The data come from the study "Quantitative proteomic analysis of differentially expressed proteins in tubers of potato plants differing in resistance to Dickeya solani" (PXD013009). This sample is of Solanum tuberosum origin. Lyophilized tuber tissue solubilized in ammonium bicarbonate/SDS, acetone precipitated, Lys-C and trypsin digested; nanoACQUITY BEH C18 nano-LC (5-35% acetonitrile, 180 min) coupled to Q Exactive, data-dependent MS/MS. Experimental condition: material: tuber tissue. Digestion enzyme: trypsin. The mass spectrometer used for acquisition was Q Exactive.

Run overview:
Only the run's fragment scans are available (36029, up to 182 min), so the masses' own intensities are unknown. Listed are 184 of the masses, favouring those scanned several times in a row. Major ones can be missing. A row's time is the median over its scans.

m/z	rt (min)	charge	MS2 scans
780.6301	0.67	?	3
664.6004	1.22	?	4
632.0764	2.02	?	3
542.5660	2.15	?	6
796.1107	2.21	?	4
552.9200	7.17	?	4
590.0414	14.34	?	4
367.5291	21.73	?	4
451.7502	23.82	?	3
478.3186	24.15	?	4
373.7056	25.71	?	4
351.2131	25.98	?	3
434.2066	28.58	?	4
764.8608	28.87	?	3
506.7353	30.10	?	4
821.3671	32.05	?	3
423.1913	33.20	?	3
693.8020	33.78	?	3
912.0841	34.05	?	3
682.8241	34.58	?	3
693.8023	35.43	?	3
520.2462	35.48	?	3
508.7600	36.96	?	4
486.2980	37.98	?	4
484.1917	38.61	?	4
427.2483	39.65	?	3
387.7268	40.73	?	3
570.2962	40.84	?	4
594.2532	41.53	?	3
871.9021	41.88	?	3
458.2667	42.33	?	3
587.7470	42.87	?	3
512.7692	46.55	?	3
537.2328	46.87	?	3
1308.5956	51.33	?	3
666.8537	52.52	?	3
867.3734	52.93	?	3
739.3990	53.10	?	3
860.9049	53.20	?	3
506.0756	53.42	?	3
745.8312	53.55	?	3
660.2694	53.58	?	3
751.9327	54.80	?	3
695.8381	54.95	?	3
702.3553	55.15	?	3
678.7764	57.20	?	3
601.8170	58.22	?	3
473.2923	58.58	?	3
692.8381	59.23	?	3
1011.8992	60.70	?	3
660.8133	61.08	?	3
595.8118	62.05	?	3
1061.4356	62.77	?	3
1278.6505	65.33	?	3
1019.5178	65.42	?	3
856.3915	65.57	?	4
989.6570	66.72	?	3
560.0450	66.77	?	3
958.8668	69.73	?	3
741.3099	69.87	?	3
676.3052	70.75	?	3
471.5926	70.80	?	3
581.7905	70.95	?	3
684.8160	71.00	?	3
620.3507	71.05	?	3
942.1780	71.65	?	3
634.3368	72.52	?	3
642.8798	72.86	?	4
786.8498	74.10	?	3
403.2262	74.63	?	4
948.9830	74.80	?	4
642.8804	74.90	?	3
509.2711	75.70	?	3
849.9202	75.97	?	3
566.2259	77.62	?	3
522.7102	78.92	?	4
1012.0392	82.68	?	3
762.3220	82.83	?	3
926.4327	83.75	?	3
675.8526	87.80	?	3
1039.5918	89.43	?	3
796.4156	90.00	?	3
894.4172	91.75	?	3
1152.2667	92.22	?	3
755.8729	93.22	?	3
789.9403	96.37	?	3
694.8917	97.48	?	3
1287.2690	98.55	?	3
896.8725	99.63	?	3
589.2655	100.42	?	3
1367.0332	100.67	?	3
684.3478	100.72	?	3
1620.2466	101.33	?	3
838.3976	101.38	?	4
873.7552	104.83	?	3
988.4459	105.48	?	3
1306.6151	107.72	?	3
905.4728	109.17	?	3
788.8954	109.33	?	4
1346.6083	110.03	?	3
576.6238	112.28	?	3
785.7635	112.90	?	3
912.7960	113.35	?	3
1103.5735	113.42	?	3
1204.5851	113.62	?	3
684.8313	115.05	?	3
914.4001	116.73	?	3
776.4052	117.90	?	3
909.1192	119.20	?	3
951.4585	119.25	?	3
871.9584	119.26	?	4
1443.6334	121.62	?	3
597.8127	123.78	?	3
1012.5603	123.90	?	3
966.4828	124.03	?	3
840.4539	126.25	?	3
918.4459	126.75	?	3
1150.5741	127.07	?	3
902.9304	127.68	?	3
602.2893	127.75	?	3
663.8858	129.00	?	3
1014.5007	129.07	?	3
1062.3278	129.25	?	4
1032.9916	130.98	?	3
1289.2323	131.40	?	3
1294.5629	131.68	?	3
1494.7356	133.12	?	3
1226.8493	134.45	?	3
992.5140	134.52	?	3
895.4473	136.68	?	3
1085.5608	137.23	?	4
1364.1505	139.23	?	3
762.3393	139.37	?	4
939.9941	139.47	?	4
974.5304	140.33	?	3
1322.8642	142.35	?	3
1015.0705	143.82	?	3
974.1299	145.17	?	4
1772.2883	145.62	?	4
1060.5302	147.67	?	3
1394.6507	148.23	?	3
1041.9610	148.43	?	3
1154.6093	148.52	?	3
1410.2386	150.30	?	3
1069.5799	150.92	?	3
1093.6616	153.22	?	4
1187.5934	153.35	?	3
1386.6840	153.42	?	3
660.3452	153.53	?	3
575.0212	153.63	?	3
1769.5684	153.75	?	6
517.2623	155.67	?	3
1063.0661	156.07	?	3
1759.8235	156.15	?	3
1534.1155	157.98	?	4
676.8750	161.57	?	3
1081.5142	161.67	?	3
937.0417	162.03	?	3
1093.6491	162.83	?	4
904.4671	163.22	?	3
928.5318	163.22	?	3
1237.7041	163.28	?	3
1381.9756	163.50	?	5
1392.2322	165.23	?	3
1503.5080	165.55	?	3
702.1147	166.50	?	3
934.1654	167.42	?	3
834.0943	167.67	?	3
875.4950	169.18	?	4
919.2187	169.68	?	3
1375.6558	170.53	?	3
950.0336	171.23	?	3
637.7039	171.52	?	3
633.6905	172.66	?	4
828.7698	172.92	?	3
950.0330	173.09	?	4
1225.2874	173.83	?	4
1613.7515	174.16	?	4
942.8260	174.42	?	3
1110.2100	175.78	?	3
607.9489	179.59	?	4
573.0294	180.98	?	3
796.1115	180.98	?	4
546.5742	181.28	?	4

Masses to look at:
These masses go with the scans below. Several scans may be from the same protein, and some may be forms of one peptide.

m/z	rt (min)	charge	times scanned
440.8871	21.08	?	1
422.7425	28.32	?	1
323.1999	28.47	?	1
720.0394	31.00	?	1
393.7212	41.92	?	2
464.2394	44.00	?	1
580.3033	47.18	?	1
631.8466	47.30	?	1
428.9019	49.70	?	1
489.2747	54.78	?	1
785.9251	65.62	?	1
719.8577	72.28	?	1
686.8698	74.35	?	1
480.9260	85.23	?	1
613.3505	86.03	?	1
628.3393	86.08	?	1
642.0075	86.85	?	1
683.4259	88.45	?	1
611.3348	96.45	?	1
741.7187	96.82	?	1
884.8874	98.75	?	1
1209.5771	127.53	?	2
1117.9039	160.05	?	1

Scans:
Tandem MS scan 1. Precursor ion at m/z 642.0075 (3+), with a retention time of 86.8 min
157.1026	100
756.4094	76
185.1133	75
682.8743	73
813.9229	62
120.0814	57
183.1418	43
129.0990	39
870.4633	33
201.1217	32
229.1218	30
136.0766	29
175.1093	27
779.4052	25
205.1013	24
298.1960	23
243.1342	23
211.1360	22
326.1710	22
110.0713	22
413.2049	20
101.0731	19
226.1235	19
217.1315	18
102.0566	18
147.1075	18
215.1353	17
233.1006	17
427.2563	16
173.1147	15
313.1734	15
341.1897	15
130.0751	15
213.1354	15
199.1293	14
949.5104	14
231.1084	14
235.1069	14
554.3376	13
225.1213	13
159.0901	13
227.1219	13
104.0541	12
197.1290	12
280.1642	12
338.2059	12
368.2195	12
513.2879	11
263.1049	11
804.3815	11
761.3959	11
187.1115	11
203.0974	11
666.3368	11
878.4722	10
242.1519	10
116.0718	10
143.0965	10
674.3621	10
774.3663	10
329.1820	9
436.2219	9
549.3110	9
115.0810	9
Sequence: SPLDFPIEWERPKPGR - 90%
Assignments: 554.3376 = y_5; 513.2879 = y_8(2+); 682.8743 = y_11(2+); 756.4094 = y_12(2+); 813.9229 = y_13(2+); 870.4633 = y_14(2+); 413.2049 = b_4; 674.3621 = y_11-NH3(2+); 280.1642 = b_3-H2O; 326.1710 = internal PLD; 102.0566 = immonium E; 120.0814 = immonium F; 159.0901 = immonium W

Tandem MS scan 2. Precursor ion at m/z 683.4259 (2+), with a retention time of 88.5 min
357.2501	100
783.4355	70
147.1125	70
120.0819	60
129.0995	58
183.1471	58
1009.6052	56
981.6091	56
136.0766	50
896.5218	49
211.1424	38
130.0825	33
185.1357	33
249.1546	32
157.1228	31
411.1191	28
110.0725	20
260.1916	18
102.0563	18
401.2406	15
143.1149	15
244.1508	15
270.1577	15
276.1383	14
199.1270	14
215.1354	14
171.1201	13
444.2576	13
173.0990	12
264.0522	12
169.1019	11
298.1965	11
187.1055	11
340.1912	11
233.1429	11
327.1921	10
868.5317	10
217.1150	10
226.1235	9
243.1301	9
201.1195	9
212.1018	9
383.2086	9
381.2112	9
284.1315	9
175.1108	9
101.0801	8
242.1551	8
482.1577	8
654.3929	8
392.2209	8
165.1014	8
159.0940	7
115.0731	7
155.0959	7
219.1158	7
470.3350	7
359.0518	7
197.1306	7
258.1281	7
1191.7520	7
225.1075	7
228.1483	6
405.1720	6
Sequence: RSSIPLEIIPIK - 99%
Assignments: 147.1125 = y_1; 357.2501 = y_3; 470.3350 = y_4; 444.2576 = b_4; 654.3929 = b_6; 783.4355 = b_7; 392.2209 = b_7(2+); 896.5218 = b_8; 1009.6052 = b_9; 868.5317 = a_8; 981.6091 = a_9; 102.0563 = immonium E

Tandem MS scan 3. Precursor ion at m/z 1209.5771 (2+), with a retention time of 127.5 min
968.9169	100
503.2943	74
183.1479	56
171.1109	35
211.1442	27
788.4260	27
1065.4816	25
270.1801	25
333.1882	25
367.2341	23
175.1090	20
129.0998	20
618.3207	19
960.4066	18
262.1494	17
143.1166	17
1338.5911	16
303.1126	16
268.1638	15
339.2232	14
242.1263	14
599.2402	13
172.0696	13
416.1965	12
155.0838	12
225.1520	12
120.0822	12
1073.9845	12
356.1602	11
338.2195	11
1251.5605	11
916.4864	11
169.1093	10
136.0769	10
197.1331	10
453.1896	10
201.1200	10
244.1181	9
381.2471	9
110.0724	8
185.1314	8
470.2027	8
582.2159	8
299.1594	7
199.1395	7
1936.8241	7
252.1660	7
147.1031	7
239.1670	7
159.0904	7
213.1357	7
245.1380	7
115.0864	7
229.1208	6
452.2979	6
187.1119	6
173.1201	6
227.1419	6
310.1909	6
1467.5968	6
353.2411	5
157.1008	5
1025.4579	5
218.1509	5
Sequence: GLVPLVGSNNESWC(mmts)QGLDGLASR - 99%
Assignments: 262.1494 = y_2; 333.1882 = y_3; 503.2943 = y_5; 618.3207 = y_6; 788.4260 = y_8; 916.4864 = y_9; 1065.4816 = y_10; 1251.5605 = y_11; 1338.5911 = y_12; 171.1109 = b_2; 270.1801 = b_3; 367.2341 = b_4; 143.1166 = a_2; 159.0904 = immonium W

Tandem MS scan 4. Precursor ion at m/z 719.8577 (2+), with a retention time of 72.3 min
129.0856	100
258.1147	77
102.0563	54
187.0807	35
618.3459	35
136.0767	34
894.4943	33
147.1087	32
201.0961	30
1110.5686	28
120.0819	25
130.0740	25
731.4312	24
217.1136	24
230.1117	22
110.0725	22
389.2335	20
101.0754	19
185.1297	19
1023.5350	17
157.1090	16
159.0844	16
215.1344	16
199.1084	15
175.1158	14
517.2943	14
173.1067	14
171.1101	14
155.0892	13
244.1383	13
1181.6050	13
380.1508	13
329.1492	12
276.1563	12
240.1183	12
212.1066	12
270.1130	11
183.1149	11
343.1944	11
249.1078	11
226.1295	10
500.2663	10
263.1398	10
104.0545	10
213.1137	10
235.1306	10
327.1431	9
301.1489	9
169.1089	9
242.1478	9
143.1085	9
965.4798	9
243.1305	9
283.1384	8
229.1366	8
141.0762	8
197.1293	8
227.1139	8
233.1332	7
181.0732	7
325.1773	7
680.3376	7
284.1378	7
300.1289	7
Sequence: AGEASEYLTQLEK - 99%
Assignments: 276.1563 = y_2; 517.2943 = y_4; 618.3459 = y_5; 731.4312 = y_6; 894.4943 = y_7; 1023.5350 = y_8; 1110.5686 = y_9; 1181.6050 = y_10; 329.1492 = b_4; 230.1117 = a_3; 301.1489 = a_4; 102.0563 = immonium E; 136.0767 = immonium Y

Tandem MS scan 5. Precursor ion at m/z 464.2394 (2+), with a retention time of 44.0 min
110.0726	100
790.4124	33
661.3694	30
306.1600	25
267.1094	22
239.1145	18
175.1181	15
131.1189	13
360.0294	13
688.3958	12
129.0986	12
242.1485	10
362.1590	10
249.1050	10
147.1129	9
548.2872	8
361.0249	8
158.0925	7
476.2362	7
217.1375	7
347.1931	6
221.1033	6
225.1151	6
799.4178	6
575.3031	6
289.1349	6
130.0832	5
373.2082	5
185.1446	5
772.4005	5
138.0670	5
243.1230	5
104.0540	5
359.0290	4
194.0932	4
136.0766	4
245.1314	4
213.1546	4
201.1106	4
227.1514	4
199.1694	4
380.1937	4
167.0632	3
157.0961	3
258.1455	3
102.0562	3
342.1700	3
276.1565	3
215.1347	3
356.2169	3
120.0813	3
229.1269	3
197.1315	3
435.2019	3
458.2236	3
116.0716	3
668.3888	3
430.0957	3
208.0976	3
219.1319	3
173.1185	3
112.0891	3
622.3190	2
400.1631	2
Sequence: HELLEMR - 99%
Assignments: 175.1181 = y_1; 306.1600 = y_2; 435.2019 = y_3; 548.2872 = y_4; 661.3694 = y_5; 790.4124 = y_6; 267.1094 = b_2; 380.1937 = b_3; 622.3190 = b_5; 158.0925 = y_1-NH3; 289.1349 = y_2-NH3; 772.4005 = y_6-H2O; 239.1145 = a_2; 356.2169 = internal ELL; 102.0562 = immonium E; 104.0540 = immonium M; 110.0726 = immonium H

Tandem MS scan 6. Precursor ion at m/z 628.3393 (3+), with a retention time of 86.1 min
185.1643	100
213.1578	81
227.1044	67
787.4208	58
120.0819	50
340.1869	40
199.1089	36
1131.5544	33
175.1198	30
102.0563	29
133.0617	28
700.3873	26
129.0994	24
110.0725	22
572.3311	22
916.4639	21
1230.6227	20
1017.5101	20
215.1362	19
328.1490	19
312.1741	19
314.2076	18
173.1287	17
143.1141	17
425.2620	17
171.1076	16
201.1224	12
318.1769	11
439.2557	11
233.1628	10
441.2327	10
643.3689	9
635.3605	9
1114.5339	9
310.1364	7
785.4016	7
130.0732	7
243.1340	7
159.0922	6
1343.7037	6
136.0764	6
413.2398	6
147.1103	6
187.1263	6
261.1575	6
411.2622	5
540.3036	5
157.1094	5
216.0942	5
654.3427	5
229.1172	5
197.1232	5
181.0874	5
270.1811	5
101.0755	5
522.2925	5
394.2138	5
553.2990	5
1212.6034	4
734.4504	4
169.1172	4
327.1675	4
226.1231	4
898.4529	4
Sequence: VLTPEIVNTESGAFLHR - 99%
Assignments: 175.1198 = y_1; 312.1741 = y_2; 425.2620 = y_3; 572.3311 = y_4; 643.3689 = y_5; 700.3873 = y_6; 787.4208 = y_7; 394.2138 = y_7(2+); 916.4639 = y_8; 1017.5101 = y_9; 1131.5544 = y_10; 1230.6227 = y_11; 1343.7037 = y_12; 785.4016 = y_14(2+); 213.1578 = b_2; 314.2076 = b_3; 411.2622 = b_4; 540.3036 = b_5; 157.1094 = y_1-H2O; 898.4529 = y_8-H2O; 1114.5339 = y_10-NH3; 1212.6034 = y_11-H2O; 522.2925 = b_5-H2O; 734.4504 = b_7-H2O; 185.1643 = a_2; 199.1089 = internal TP; 227.1044 = internal PE; 233.1628 = internal FL-CO; 243.1340 = internal EI; 261.1575 = internal FL; 328.1490 = internal TPE; 340.1869 = internal PEI; 439.2557 = internal PEIV; 441.2327 = internal LTPE; 553.2990 = internal PEIVN; 654.3427 = internal PEIVNT; 102.0563 = immonium E; 110.0725 = immonium H; 120.0819 = immonium F

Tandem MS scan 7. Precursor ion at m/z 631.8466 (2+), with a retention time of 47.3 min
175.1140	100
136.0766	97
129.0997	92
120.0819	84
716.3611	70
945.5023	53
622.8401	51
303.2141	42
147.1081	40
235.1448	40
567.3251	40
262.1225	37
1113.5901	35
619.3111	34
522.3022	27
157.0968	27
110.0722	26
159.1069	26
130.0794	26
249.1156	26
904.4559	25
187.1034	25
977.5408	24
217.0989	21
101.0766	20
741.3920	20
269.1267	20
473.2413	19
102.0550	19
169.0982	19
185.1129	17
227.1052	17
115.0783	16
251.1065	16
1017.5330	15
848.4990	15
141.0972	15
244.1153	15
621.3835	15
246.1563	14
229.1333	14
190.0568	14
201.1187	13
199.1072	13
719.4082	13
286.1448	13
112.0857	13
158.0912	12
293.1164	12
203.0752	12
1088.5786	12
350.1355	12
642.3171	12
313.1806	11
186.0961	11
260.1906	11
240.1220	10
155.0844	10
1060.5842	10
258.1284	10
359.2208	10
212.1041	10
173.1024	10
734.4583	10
Sequence: ERENLVYIAR - 99%
Assignments: 246.1563 = y_2; 522.3022 = y_4; 621.3835 = y_5; 734.4583 = y_6; 848.4990 = y_7; 977.5408 = y_8; 567.3251 = y_9(2+); 642.3171 = b_5; 741.3920 = b_6; 904.4559 = b_7; 1017.5330 = b_8; 1088.5786 = b_9; 158.0912 = y_1-NH3; 229.1333 = y_2-NH3; 359.2208 = y_6-NH3(2+); 269.1267 = b_2-NH3; 102.0550 = a_1; 1060.5842 = a_9; 622.8401 = prec-H2O(2+); 112.0857 = immonium R-NH3; 136.0766 = immonium Y

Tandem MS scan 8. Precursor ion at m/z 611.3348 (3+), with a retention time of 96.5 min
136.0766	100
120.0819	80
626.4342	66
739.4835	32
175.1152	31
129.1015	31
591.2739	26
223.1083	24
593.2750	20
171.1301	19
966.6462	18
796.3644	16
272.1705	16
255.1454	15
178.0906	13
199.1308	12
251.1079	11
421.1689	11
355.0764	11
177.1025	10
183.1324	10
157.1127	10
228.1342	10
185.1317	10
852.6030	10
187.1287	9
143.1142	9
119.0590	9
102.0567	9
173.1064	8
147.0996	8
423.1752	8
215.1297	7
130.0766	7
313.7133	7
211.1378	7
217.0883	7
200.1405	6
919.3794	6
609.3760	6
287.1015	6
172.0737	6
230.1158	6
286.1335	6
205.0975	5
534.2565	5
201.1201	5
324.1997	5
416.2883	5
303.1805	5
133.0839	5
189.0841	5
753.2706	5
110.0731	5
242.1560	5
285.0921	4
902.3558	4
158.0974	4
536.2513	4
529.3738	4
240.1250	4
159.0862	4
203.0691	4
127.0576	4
Sequence: YSDTDGNINILPLLKR - 90%
Assignments: 626.4342 = y_5; 852.6030 = y_7; 966.6462 = y_8; 753.2706 = b_7; 200.1405 = y_3-NH3(2+); 223.1083 = a_2; 136.0766 = immonium Y

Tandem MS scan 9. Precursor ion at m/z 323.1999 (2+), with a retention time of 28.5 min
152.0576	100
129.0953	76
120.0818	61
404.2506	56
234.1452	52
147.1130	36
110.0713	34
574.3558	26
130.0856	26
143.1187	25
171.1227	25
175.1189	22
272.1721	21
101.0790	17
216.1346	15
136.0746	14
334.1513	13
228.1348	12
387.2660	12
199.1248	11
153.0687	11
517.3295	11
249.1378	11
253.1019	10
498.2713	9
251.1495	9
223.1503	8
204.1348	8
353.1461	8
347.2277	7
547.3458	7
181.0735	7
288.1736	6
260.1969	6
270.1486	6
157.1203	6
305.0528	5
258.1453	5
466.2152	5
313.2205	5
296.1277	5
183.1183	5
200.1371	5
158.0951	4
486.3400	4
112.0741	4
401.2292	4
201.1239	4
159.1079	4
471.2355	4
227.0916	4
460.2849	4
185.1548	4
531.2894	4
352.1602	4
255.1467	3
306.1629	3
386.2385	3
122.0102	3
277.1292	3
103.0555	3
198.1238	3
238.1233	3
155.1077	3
Sequence: AGIGLSK - 95%
Assignments: 147.1130 = y_1; 234.1452 = y_2; 347.2277 = y_3; 404.2506 = y_4; 517.3295 = y_5; 574.3558 = y_6; 130.0856 = y_1-NH3; 216.1346 = y_2-H2O; 386.2385 = y_4-H2O; 228.1348 = internal GIG; 258.1453 = internal GLS

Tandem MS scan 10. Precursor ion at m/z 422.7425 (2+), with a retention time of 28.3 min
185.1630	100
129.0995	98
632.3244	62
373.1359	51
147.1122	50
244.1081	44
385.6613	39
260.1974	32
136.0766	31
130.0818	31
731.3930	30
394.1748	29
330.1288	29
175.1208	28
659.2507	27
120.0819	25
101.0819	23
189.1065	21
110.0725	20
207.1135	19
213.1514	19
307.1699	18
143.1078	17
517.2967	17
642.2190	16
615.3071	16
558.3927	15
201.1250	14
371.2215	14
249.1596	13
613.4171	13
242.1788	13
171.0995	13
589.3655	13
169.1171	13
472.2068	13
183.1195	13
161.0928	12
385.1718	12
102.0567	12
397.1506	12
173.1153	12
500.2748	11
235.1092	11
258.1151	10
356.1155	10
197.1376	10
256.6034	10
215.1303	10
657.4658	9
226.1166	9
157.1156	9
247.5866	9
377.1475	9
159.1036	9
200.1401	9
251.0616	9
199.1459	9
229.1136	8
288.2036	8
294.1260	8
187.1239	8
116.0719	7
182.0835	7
Sequence: LVDQEIK - 90%
Assignments: 147.1122 = y_1; 260.1974 = y_2; 517.2967 = y_4; 632.3244 = y_5; 731.3930 = y_6; 500.2748 = y_4-NH3; 185.1630 = a_2; 373.1359 = internal DQE; 472.2068 = internal VDQE

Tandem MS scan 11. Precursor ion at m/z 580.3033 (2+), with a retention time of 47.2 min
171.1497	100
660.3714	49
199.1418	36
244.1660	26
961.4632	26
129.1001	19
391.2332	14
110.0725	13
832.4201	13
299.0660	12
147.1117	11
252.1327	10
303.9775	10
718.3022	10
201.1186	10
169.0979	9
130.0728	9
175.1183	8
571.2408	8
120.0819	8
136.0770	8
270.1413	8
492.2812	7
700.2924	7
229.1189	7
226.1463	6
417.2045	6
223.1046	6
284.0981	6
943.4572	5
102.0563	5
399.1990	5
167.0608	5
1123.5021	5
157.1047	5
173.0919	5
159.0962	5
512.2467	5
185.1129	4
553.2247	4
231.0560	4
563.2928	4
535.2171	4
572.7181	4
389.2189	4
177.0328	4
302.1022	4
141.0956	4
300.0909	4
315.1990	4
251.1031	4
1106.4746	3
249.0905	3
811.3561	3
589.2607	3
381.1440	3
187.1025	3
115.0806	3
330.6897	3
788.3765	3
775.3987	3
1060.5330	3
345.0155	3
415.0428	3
Sequence: VVEGDPATFPK - 99%
Assignments: 147.1117 = y_1; 244.1660 = y_2; 391.2332 = y_3; 492.2812 = y_4; 660.3714 = y_6; 330.6897 = y_6(2+); 775.3987 = y_7; 832.4201 = y_8; 961.4632 = y_9; 1060.5330 = y_10; 199.1418 = b_2; 943.4572 = y_9-H2O; 171.1497 = a_2; 169.0979 = internal PA; 173.0919 = internal AT; 229.1189 = internal VE; 102.0563 = immonium E; 120.0819 = immonium F

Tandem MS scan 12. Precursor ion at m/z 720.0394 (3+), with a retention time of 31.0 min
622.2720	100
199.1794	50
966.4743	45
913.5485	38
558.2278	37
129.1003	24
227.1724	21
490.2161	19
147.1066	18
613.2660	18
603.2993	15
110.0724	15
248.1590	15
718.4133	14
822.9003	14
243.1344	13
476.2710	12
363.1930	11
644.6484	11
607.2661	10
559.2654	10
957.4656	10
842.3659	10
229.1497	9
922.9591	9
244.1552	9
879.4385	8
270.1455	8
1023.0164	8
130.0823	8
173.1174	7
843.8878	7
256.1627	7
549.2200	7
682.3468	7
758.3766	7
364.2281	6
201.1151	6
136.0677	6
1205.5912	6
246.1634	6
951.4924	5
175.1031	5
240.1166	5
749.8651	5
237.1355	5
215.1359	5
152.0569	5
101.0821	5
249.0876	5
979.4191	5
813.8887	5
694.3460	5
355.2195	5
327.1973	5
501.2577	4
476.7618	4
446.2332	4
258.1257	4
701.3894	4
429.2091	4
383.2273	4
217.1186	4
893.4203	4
Sequence: ILSSIEQKEEGRGNEQNVK - 90%
Assignments: 501.2577 = y_9(2+); 694.3460 = y_12(2+); 758.3766 = y_13(2+); 822.9003 = y_14(2+); 879.4385 = y_15(2+); 922.9591 = y_16(2+); 966.4743 = y_17(2+); 644.6484 = y_17(3+); 1023.0164 = y_18(2+); 682.3468 = y_18(3+); 227.1724 = b_2; 129.1003 = y_1-H2O; 749.8651 = y_13-NH3(2+); 813.8887 = y_14-H2O(2+); 957.4656 = y_17-H2O(2+); 383.2273 = b_4-H2O; 199.1794 = a_2

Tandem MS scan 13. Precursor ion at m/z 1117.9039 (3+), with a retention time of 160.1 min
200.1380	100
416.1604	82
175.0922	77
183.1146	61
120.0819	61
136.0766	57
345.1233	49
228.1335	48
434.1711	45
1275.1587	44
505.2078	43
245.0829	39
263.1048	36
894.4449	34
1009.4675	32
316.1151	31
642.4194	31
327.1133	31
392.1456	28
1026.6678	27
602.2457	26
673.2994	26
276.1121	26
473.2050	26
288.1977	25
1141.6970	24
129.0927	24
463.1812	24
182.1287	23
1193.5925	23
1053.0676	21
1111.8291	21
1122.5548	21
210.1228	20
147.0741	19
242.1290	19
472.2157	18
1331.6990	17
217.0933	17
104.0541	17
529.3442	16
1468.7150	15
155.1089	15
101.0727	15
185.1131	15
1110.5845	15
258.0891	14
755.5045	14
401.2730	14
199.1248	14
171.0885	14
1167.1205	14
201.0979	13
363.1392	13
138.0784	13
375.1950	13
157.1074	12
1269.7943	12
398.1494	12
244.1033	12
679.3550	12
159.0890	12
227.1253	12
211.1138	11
Sequence: QVFDEAISELDSLNEDNYKDGTLILQLLR - 90%
Assignments: 288.1977 = y_2; 529.3442 = y_4; 642.4194 = y_5; 755.5045 = y_6; 1026.6678 = y_9; 1141.6970 = y_10; 1269.7943 = y_11; 1053.0676 = y_18(2+); 1110.5845 = y_19(2+); 1167.1205 = y_20(2+); 1275.1587 = y_22(2+); 1331.6990 = y_23(2+); 228.1335 = b_2; 157.1074 = y_1-H2O; 210.1228 = b_2-H2O; 472.2157 = b_4-H2O; 473.2050 = b_4-NH3; 602.2457 = b_5-NH3; 101.0727 = a_1; 200.1380 = a_2; 316.1151 = internal DEA; 392.1456 = internal FDE; 463.1812 = internal FDEA; 120.0819 = immonium F; 136.0766 = immonium Y

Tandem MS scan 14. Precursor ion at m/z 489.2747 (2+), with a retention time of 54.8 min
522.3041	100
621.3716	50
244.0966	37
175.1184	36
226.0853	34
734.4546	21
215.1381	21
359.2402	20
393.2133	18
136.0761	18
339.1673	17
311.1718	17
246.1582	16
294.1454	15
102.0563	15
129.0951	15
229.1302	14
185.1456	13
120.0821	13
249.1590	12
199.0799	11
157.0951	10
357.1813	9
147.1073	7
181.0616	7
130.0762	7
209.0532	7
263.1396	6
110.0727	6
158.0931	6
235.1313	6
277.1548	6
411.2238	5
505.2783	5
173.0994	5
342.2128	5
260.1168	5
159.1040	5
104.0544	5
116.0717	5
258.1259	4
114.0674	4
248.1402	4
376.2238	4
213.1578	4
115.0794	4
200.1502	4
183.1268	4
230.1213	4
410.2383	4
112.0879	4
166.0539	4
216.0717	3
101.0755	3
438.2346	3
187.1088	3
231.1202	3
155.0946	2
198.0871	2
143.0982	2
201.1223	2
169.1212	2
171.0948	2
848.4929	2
Relative to scan 7, the neutral mass is about 285.14 Da lighter. The peaks in common include scan 7's y_2, y_4, y_5, y_6 and y_7. Shifted by that mass: scan 7's b_5 to 357.1813 (b_3 here).
Sequence: ENLVYIAR - 99%
Assignments: 175.1184 = y_1; 246.1582 = y_2; 359.2402 = y_3; 522.3041 = y_4; 621.3716 = y_5; 734.4546 = y_6; 848.4929 = y_7; 244.0966 = b_2; 357.1813 = b_3; 158.0931 = y_1-NH3; 229.1302 = y_2-NH3; 342.2128 = y_3-NH3; 505.2783 = y_4-NH3; 226.0853 = b_2-H2O; 339.1673 = b_3-H2O; 438.2346 = b_4-H2O; 102.0563 = a_1; 213.1578 = internal LV; 249.1590 = internal YI-CO; 263.1396 = internal VY; 277.1548 = internal YI; 376.2238 = internal LVY; 112.0879 = immonium R-NH3; 136.0761 = immonium Y

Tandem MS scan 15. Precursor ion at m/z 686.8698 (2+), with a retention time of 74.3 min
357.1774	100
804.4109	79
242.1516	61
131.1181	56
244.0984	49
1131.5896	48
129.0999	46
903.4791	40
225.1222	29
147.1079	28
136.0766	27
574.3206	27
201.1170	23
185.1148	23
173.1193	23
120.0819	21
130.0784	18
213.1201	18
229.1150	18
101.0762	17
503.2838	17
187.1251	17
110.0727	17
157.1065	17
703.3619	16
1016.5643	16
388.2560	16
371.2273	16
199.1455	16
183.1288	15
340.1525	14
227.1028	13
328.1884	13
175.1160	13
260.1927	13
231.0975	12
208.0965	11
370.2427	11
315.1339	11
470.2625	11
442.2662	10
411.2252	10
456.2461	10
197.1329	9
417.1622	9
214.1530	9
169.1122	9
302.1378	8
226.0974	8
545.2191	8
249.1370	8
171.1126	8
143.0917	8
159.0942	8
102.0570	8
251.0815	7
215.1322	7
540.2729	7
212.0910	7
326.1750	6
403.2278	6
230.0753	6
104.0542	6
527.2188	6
Sequence: IQDLVTEADQLK - 99%
Assignments: 388.2560 = y_3; 503.2838 = y_4; 574.3206 = y_5; 703.3619 = y_6; 804.4109 = y_7; 903.4791 = y_8; 1016.5643 = y_9; 1131.5896 = y_10; 242.1516 = b_2; 357.1774 = b_3; 470.2625 = b_4; 370.2427 = y_3-H2O; 371.2273 = y_3-NH3; 225.1222 = b_2-NH3; 340.1525 = b_3-NH3; 214.1530 = a_2; 442.2662 = a_4; 231.0975 = internal TE; 302.1378 = internal TEA; 328.1884 = internal DLV; 417.1622 = internal TEAD; 456.2461 = internal QDLV

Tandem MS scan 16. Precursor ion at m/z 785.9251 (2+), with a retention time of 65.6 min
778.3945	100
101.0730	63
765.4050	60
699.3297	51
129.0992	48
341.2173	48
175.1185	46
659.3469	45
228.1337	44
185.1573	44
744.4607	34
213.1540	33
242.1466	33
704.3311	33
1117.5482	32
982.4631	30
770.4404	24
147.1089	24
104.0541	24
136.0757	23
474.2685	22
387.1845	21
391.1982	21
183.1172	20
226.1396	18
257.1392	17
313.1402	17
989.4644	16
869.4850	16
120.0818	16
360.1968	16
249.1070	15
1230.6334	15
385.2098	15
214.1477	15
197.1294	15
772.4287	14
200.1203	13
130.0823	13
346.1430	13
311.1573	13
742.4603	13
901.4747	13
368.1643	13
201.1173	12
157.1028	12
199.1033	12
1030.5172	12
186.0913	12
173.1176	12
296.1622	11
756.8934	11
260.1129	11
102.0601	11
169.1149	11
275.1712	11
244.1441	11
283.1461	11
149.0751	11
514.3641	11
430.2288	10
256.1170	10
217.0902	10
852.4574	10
Sequence: VLQLSEEIGQAQQK - 90%
Assignments: 275.1712 = y_2; 474.2685 = y_4; 659.3469 = y_6; 772.4287 = y_7; 901.4747 = y_8; 1030.5172 = y_9; 1117.5482 = y_10; 1230.6334 = y_11; 341.2173 = b_3

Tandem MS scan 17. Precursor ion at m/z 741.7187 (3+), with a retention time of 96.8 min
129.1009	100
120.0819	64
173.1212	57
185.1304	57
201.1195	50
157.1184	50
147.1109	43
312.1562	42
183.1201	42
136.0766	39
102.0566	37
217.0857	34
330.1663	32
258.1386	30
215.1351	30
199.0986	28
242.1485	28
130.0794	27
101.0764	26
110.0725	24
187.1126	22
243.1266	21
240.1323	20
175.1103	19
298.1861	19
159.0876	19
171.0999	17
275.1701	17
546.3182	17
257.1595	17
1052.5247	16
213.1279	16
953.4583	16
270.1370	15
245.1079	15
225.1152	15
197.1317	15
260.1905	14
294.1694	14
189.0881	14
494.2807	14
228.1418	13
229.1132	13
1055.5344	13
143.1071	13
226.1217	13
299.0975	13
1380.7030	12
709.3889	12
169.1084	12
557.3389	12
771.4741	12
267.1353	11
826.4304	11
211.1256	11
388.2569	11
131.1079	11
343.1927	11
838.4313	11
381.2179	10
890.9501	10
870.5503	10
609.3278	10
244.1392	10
Sequence: ISELESALAEKVDEYGTLQK - 99%
Assignments: 147.1109 = y_1; 275.1701 = y_2; 388.2569 = y_3; 546.3182 = y_5; 709.3889 = y_6; 838.4313 = y_7; 953.4583 = y_8; 1052.5247 = y_9; 1380.7030 = y_12; 826.4304 = y_15(2+); 890.9501 = y_16(2+); 1055.5344 = y_19(2+); 330.1663 = b_3; 129.1009 = y_1-H2O; 257.1595 = y_2-H2O; 312.1562 = b_3-H2O; 102.0566 = immonium E; 136.0766 = immonium Y

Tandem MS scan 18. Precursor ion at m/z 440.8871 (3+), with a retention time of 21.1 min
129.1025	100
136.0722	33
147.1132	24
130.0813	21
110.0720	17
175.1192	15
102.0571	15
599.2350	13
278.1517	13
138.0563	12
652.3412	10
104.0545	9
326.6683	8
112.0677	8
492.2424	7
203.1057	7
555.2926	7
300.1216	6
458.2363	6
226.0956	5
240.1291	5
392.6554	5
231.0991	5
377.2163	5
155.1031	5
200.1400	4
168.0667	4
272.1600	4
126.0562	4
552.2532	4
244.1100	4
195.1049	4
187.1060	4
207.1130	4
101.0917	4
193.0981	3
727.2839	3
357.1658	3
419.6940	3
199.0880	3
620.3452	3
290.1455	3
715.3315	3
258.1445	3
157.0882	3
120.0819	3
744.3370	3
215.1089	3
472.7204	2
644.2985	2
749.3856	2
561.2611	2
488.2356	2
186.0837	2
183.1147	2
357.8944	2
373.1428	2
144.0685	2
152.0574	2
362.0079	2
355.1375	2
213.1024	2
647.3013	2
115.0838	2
Sequence: AKENEEKDVMK - 99%
Assignments: 147.1132 = y_1; 278.1517 = y_2; 377.2163 = y_3; 492.2424 = y_4; 620.3452 = y_5; 749.3856 = y_6; 561.2611 = y_9(2+); 200.1400 = b_2; 472.7204 = b_8(2+); 129.1025 = y_1-H2O; 552.2532 = y_9-H2O(2+); 183.1147 = b_2-NH3; 104.0545 = immonium M

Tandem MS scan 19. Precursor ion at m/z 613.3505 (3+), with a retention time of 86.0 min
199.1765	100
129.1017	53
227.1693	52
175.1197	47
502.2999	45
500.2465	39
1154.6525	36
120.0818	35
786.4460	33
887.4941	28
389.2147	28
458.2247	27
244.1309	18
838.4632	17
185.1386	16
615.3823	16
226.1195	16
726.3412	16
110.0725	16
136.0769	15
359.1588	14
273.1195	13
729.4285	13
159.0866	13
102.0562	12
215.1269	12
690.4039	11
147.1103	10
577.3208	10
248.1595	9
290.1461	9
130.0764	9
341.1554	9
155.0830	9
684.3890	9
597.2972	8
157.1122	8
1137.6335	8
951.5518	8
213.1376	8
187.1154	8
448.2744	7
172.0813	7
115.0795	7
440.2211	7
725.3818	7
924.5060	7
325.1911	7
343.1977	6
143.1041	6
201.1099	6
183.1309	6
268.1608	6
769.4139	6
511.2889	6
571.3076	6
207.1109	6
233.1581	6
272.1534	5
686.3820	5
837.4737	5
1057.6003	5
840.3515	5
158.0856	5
Sequence: LLVDKDPGLTGNLLVDR - 99%
Assignments: 175.1197 = y_1; 290.1461 = y_2; 389.2147 = y_3; 502.2999 = y_4; 615.3823 = y_5; 729.4285 = y_6; 786.4460 = y_7; 887.4941 = y_8; 1057.6003 = y_10; 1154.6525 = y_11; 684.3890 = b_6; 838.4632 = b_8; 951.5518 = b_9; 273.1195 = y_2-NH3; 769.4139 = y_7-NH3; 1137.6335 = y_11-NH3; 343.1977 = internal VDK; 359.1588 = internal DKD; 458.2247 = internal VDKD

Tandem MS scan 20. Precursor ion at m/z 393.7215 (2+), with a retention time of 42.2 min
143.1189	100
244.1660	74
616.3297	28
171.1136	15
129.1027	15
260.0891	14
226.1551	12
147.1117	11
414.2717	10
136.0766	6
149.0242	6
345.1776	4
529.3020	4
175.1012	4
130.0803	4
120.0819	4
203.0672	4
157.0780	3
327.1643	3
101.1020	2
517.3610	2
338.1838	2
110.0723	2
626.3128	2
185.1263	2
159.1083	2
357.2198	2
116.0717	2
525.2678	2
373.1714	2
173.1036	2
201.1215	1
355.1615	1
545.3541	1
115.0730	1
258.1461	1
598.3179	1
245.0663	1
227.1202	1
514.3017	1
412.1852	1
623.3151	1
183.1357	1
Sequence: GLSDGLPK - 98%
Assignments: 147.1117 = y_1; 244.1660 = y_2; 414.2717 = y_4; 529.3020 = y_5; 616.3297 = y_6; 171.1136 = b_2; 258.1461 = b_3; 373.1714 = b_4; 129.1027 = y_1-H2O; 226.1551 = y_2-H2O; 598.3179 = y_6-H2O; 355.1615 = b_4-H2O; 412.1852 = b_5-H2O; 525.2678 = b_6-H2O; 143.1189 = a_2; 345.1776 = a_4; 201.1215 = internal LS; 203.0672 = internal SD; 260.0891 = internal SDG

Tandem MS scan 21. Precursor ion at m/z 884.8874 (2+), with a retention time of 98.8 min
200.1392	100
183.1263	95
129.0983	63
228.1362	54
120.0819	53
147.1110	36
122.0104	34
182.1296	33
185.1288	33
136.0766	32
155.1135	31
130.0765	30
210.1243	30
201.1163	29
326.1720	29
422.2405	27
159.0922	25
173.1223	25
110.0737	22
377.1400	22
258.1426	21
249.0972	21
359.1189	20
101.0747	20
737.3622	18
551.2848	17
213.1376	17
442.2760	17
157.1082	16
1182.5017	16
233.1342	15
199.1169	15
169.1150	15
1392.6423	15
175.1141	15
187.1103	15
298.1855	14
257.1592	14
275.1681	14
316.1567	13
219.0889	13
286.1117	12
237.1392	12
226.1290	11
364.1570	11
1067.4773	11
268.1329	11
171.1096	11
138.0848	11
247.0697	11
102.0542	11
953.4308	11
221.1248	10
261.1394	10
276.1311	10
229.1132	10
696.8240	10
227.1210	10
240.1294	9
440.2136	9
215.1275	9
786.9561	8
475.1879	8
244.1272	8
Sequence: QVC(mmts)PLDNSEWEFQK - 99%
Assignments: 147.1110 = y_1; 275.1681 = y_2; 422.2405 = y_3; 551.2848 = y_4; 737.3622 = y_5; 953.4308 = y_7; 1067.4773 = y_8; 1182.5017 = y_9; 1392.6423 = y_11; 696.8240 = y_11(2+); 228.1362 = b_2; 257.1592 = y_2-H2O; 258.1426 = y_2-NH3; 210.1243 = b_2-H2O; 359.1189 = b_3-H2O; 200.1392 = a_2; 326.1720 = internal PLD; 440.2136 = internal PLDN; 102.0542 = immonium E; 120.0819 = immonium F; 159.0922 = immonium W

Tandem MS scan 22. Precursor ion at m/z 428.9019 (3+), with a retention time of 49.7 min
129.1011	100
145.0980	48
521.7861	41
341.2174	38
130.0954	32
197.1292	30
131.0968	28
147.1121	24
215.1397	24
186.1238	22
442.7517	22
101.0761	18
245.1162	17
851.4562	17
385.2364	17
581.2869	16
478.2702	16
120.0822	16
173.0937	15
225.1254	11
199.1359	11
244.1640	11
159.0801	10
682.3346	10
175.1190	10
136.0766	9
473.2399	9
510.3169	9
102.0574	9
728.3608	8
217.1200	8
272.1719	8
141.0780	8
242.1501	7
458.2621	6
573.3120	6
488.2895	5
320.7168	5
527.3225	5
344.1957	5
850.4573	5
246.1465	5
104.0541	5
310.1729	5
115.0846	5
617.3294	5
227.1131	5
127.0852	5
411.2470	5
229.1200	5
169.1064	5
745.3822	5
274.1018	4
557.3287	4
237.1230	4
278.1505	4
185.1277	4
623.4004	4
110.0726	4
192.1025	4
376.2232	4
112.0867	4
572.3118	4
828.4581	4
Sequence: ELSADEIVRPR - 99%
Assignments: 175.1190 = y_1; 272.1719 = y_2; 320.7168 = y_5(2+); 385.2364 = y_6(2+); 442.7517 = y_7(2+); 478.2702 = y_8(2+); 521.7861 = y_9(2+); 411.2470 = y_3-NH3; 510.3169 = y_4-NH3; 623.4004 = y_5-NH3; 225.1254 = b_2-H2O; 215.1397 = a_2; 274.1018 = internal SAD; 112.0867 = immonium R-NH3

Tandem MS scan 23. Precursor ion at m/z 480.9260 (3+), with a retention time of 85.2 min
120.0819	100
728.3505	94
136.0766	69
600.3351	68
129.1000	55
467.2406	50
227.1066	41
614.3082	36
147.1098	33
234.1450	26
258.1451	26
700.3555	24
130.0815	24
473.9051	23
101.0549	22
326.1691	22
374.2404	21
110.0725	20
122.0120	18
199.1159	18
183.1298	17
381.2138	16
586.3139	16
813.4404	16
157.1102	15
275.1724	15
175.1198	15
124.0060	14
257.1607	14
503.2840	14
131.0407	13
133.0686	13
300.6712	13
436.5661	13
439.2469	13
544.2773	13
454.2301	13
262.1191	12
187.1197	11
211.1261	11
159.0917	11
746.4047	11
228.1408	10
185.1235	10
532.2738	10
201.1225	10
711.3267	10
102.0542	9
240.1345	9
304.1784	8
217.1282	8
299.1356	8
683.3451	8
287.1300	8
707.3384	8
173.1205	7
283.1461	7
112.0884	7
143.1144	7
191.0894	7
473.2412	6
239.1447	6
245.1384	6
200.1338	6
Sequence: RFYFNLPEVQK - 99%
Assignments: 275.1724 = y_2; 374.2404 = y_3; 503.2840 = y_4; 600.3351 = y_5; 300.6712 = y_5(2+); 304.1784 = b_2; 467.2406 = b_3; 614.3082 = b_4; 728.3505 = b_5; 257.1607 = y_2-H2O; 258.1451 = y_2-NH3; 711.3267 = b_5-NH3; 439.2469 = a_3; 586.3139 = a_4; 700.3555 = a_5; 262.1191 = internal FN; 326.1691 = internal PEV; 454.2301 = internal NLPE; 102.0542 = immonium E; 112.0884 = immonium R-NH3; 120.0819 = immonium F; 136.0766 = immonium Y

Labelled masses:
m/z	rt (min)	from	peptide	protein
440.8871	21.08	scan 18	AKENEEKDVMK	Clathrin heavy chain (A0ABQ7VKV7)
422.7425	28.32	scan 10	LVDQEIK	NAB domain-containing protein (A0ABQ7UXY4)
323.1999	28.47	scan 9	AGIGLSK	Glyceraldehyde-3-phosphate dehydrogenase (A0ABQ7WGW8)
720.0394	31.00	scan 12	ILSSIEQKEEGRGNEQNVK	14-3-3 domain-containing protein (A0ABQ7W162)
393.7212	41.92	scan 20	GLSDGLPK	Mitochondrial phosphate carrier protein (A0ABQ7UN85)
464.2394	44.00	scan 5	HELLEMR	Clathrin heavy chain (A0ABQ7VKV7)
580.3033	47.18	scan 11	VVEGDPATFPK	Protein CDI (A0ABQ7UIP4)
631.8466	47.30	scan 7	ERENLVYIAR	14-3-3 domain-containing protein (A0ABQ7W162)
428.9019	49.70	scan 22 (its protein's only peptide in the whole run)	ELSADEIVRPR	Ubiquitin carboxyl-terminal hydrolase (A0ABQ7UDF3) (rests on one peptide)
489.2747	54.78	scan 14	ENLVYIAR	14-3-3 domain-containing protein (A0ABQ7W162)
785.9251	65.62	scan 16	VLQLSEEIGQAQQK	NAB domain-containing protein (A0ABQ7UXY4)
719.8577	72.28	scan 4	AGEASEYLTQLEK	NAB domain-containing protein (A0ABQ7UXY4)
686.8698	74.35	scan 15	IQDLVTEADQLK	NAB domain-containing protein (A0ABQ7UXY4)
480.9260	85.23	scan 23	RFYFNLPEVQK	Carboxypeptidase (M1CB97)
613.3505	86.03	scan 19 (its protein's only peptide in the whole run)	LLVDKDPGLTGNLLVDR	Tryptophan synthase beta chain-like PALP domain-containing protein (A0ABQ7VI36) (rests on one peptide)
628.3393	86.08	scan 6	VLTPEIVNTESGAFLHR	Protein CDI (A0ABQ7UIP4)
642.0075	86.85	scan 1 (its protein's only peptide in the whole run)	SPLDFPIEWERPKPGR	Uncharacterized protein (A0ABQ7V0V0) (rests on one peptide)
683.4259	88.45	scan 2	RSSIPLEIIPIK	Protein CDI (A0ABQ7UIP4)
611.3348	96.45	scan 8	YSDTDGNINILPLLKR	Carboxypeptidase (M1CB97)
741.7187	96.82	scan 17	ISELESALAEKVDEYGTLQK	NAB domain-containing protein (A0ABQ7UXY4)
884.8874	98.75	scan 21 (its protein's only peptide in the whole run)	QVC(mmts)PLDNSEWEFQK	RING-type domain-containing protein (A0ABQ7VGP4) (rests on one peptide)
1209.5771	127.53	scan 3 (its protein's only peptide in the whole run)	GLVPLVGSNNESWC(mmts)QGLDGLASR	Fructose-bisphosphate aldolase (M1AVJ2) (rests on one peptide)
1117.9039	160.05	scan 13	QVFDEAISELDSLNEDNYKDGTLILQLLR	14-3-3 domain-containing protein (A0ABQ7W162)

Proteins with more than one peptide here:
- Scans 2, 6 and 11: 3 peptides of Protein CDI (KY290_028704, A0ABQ7UIP4). These scans cover residues 36-47, 155-171 and 196-206 of its 245 residues.
- Scans 4, 10, 15, 16 and 17: 5 peptides of NAB domain-containing protein (KY290_026963, A0ABQ7UXY4). These scans cover residues 303-328, 614-626, 663-682 and 748-754 of its 1338 residues.
- Scans 5 and 18: 2 peptides of Clathrin heavy chain (KY290_019718, A0ABQ7VKV7). These scans cover residues 1516-1522 and 1640-1650 of its 1699 residues.
- Scans 7, 12, 13 and 14: 4 peptides of 14-3-3 domain-containing protein (KY290_011612, A0ABQ7W162). These scans cover residues 6-15, 65-83 and 200-228 of its 261 residues.
- Scans 8 and 23: 2 peptides of Carboxypeptidase (LOC102594919, M1CB97). These scans cover residues 328-338 and 360-375 of its 481 residues.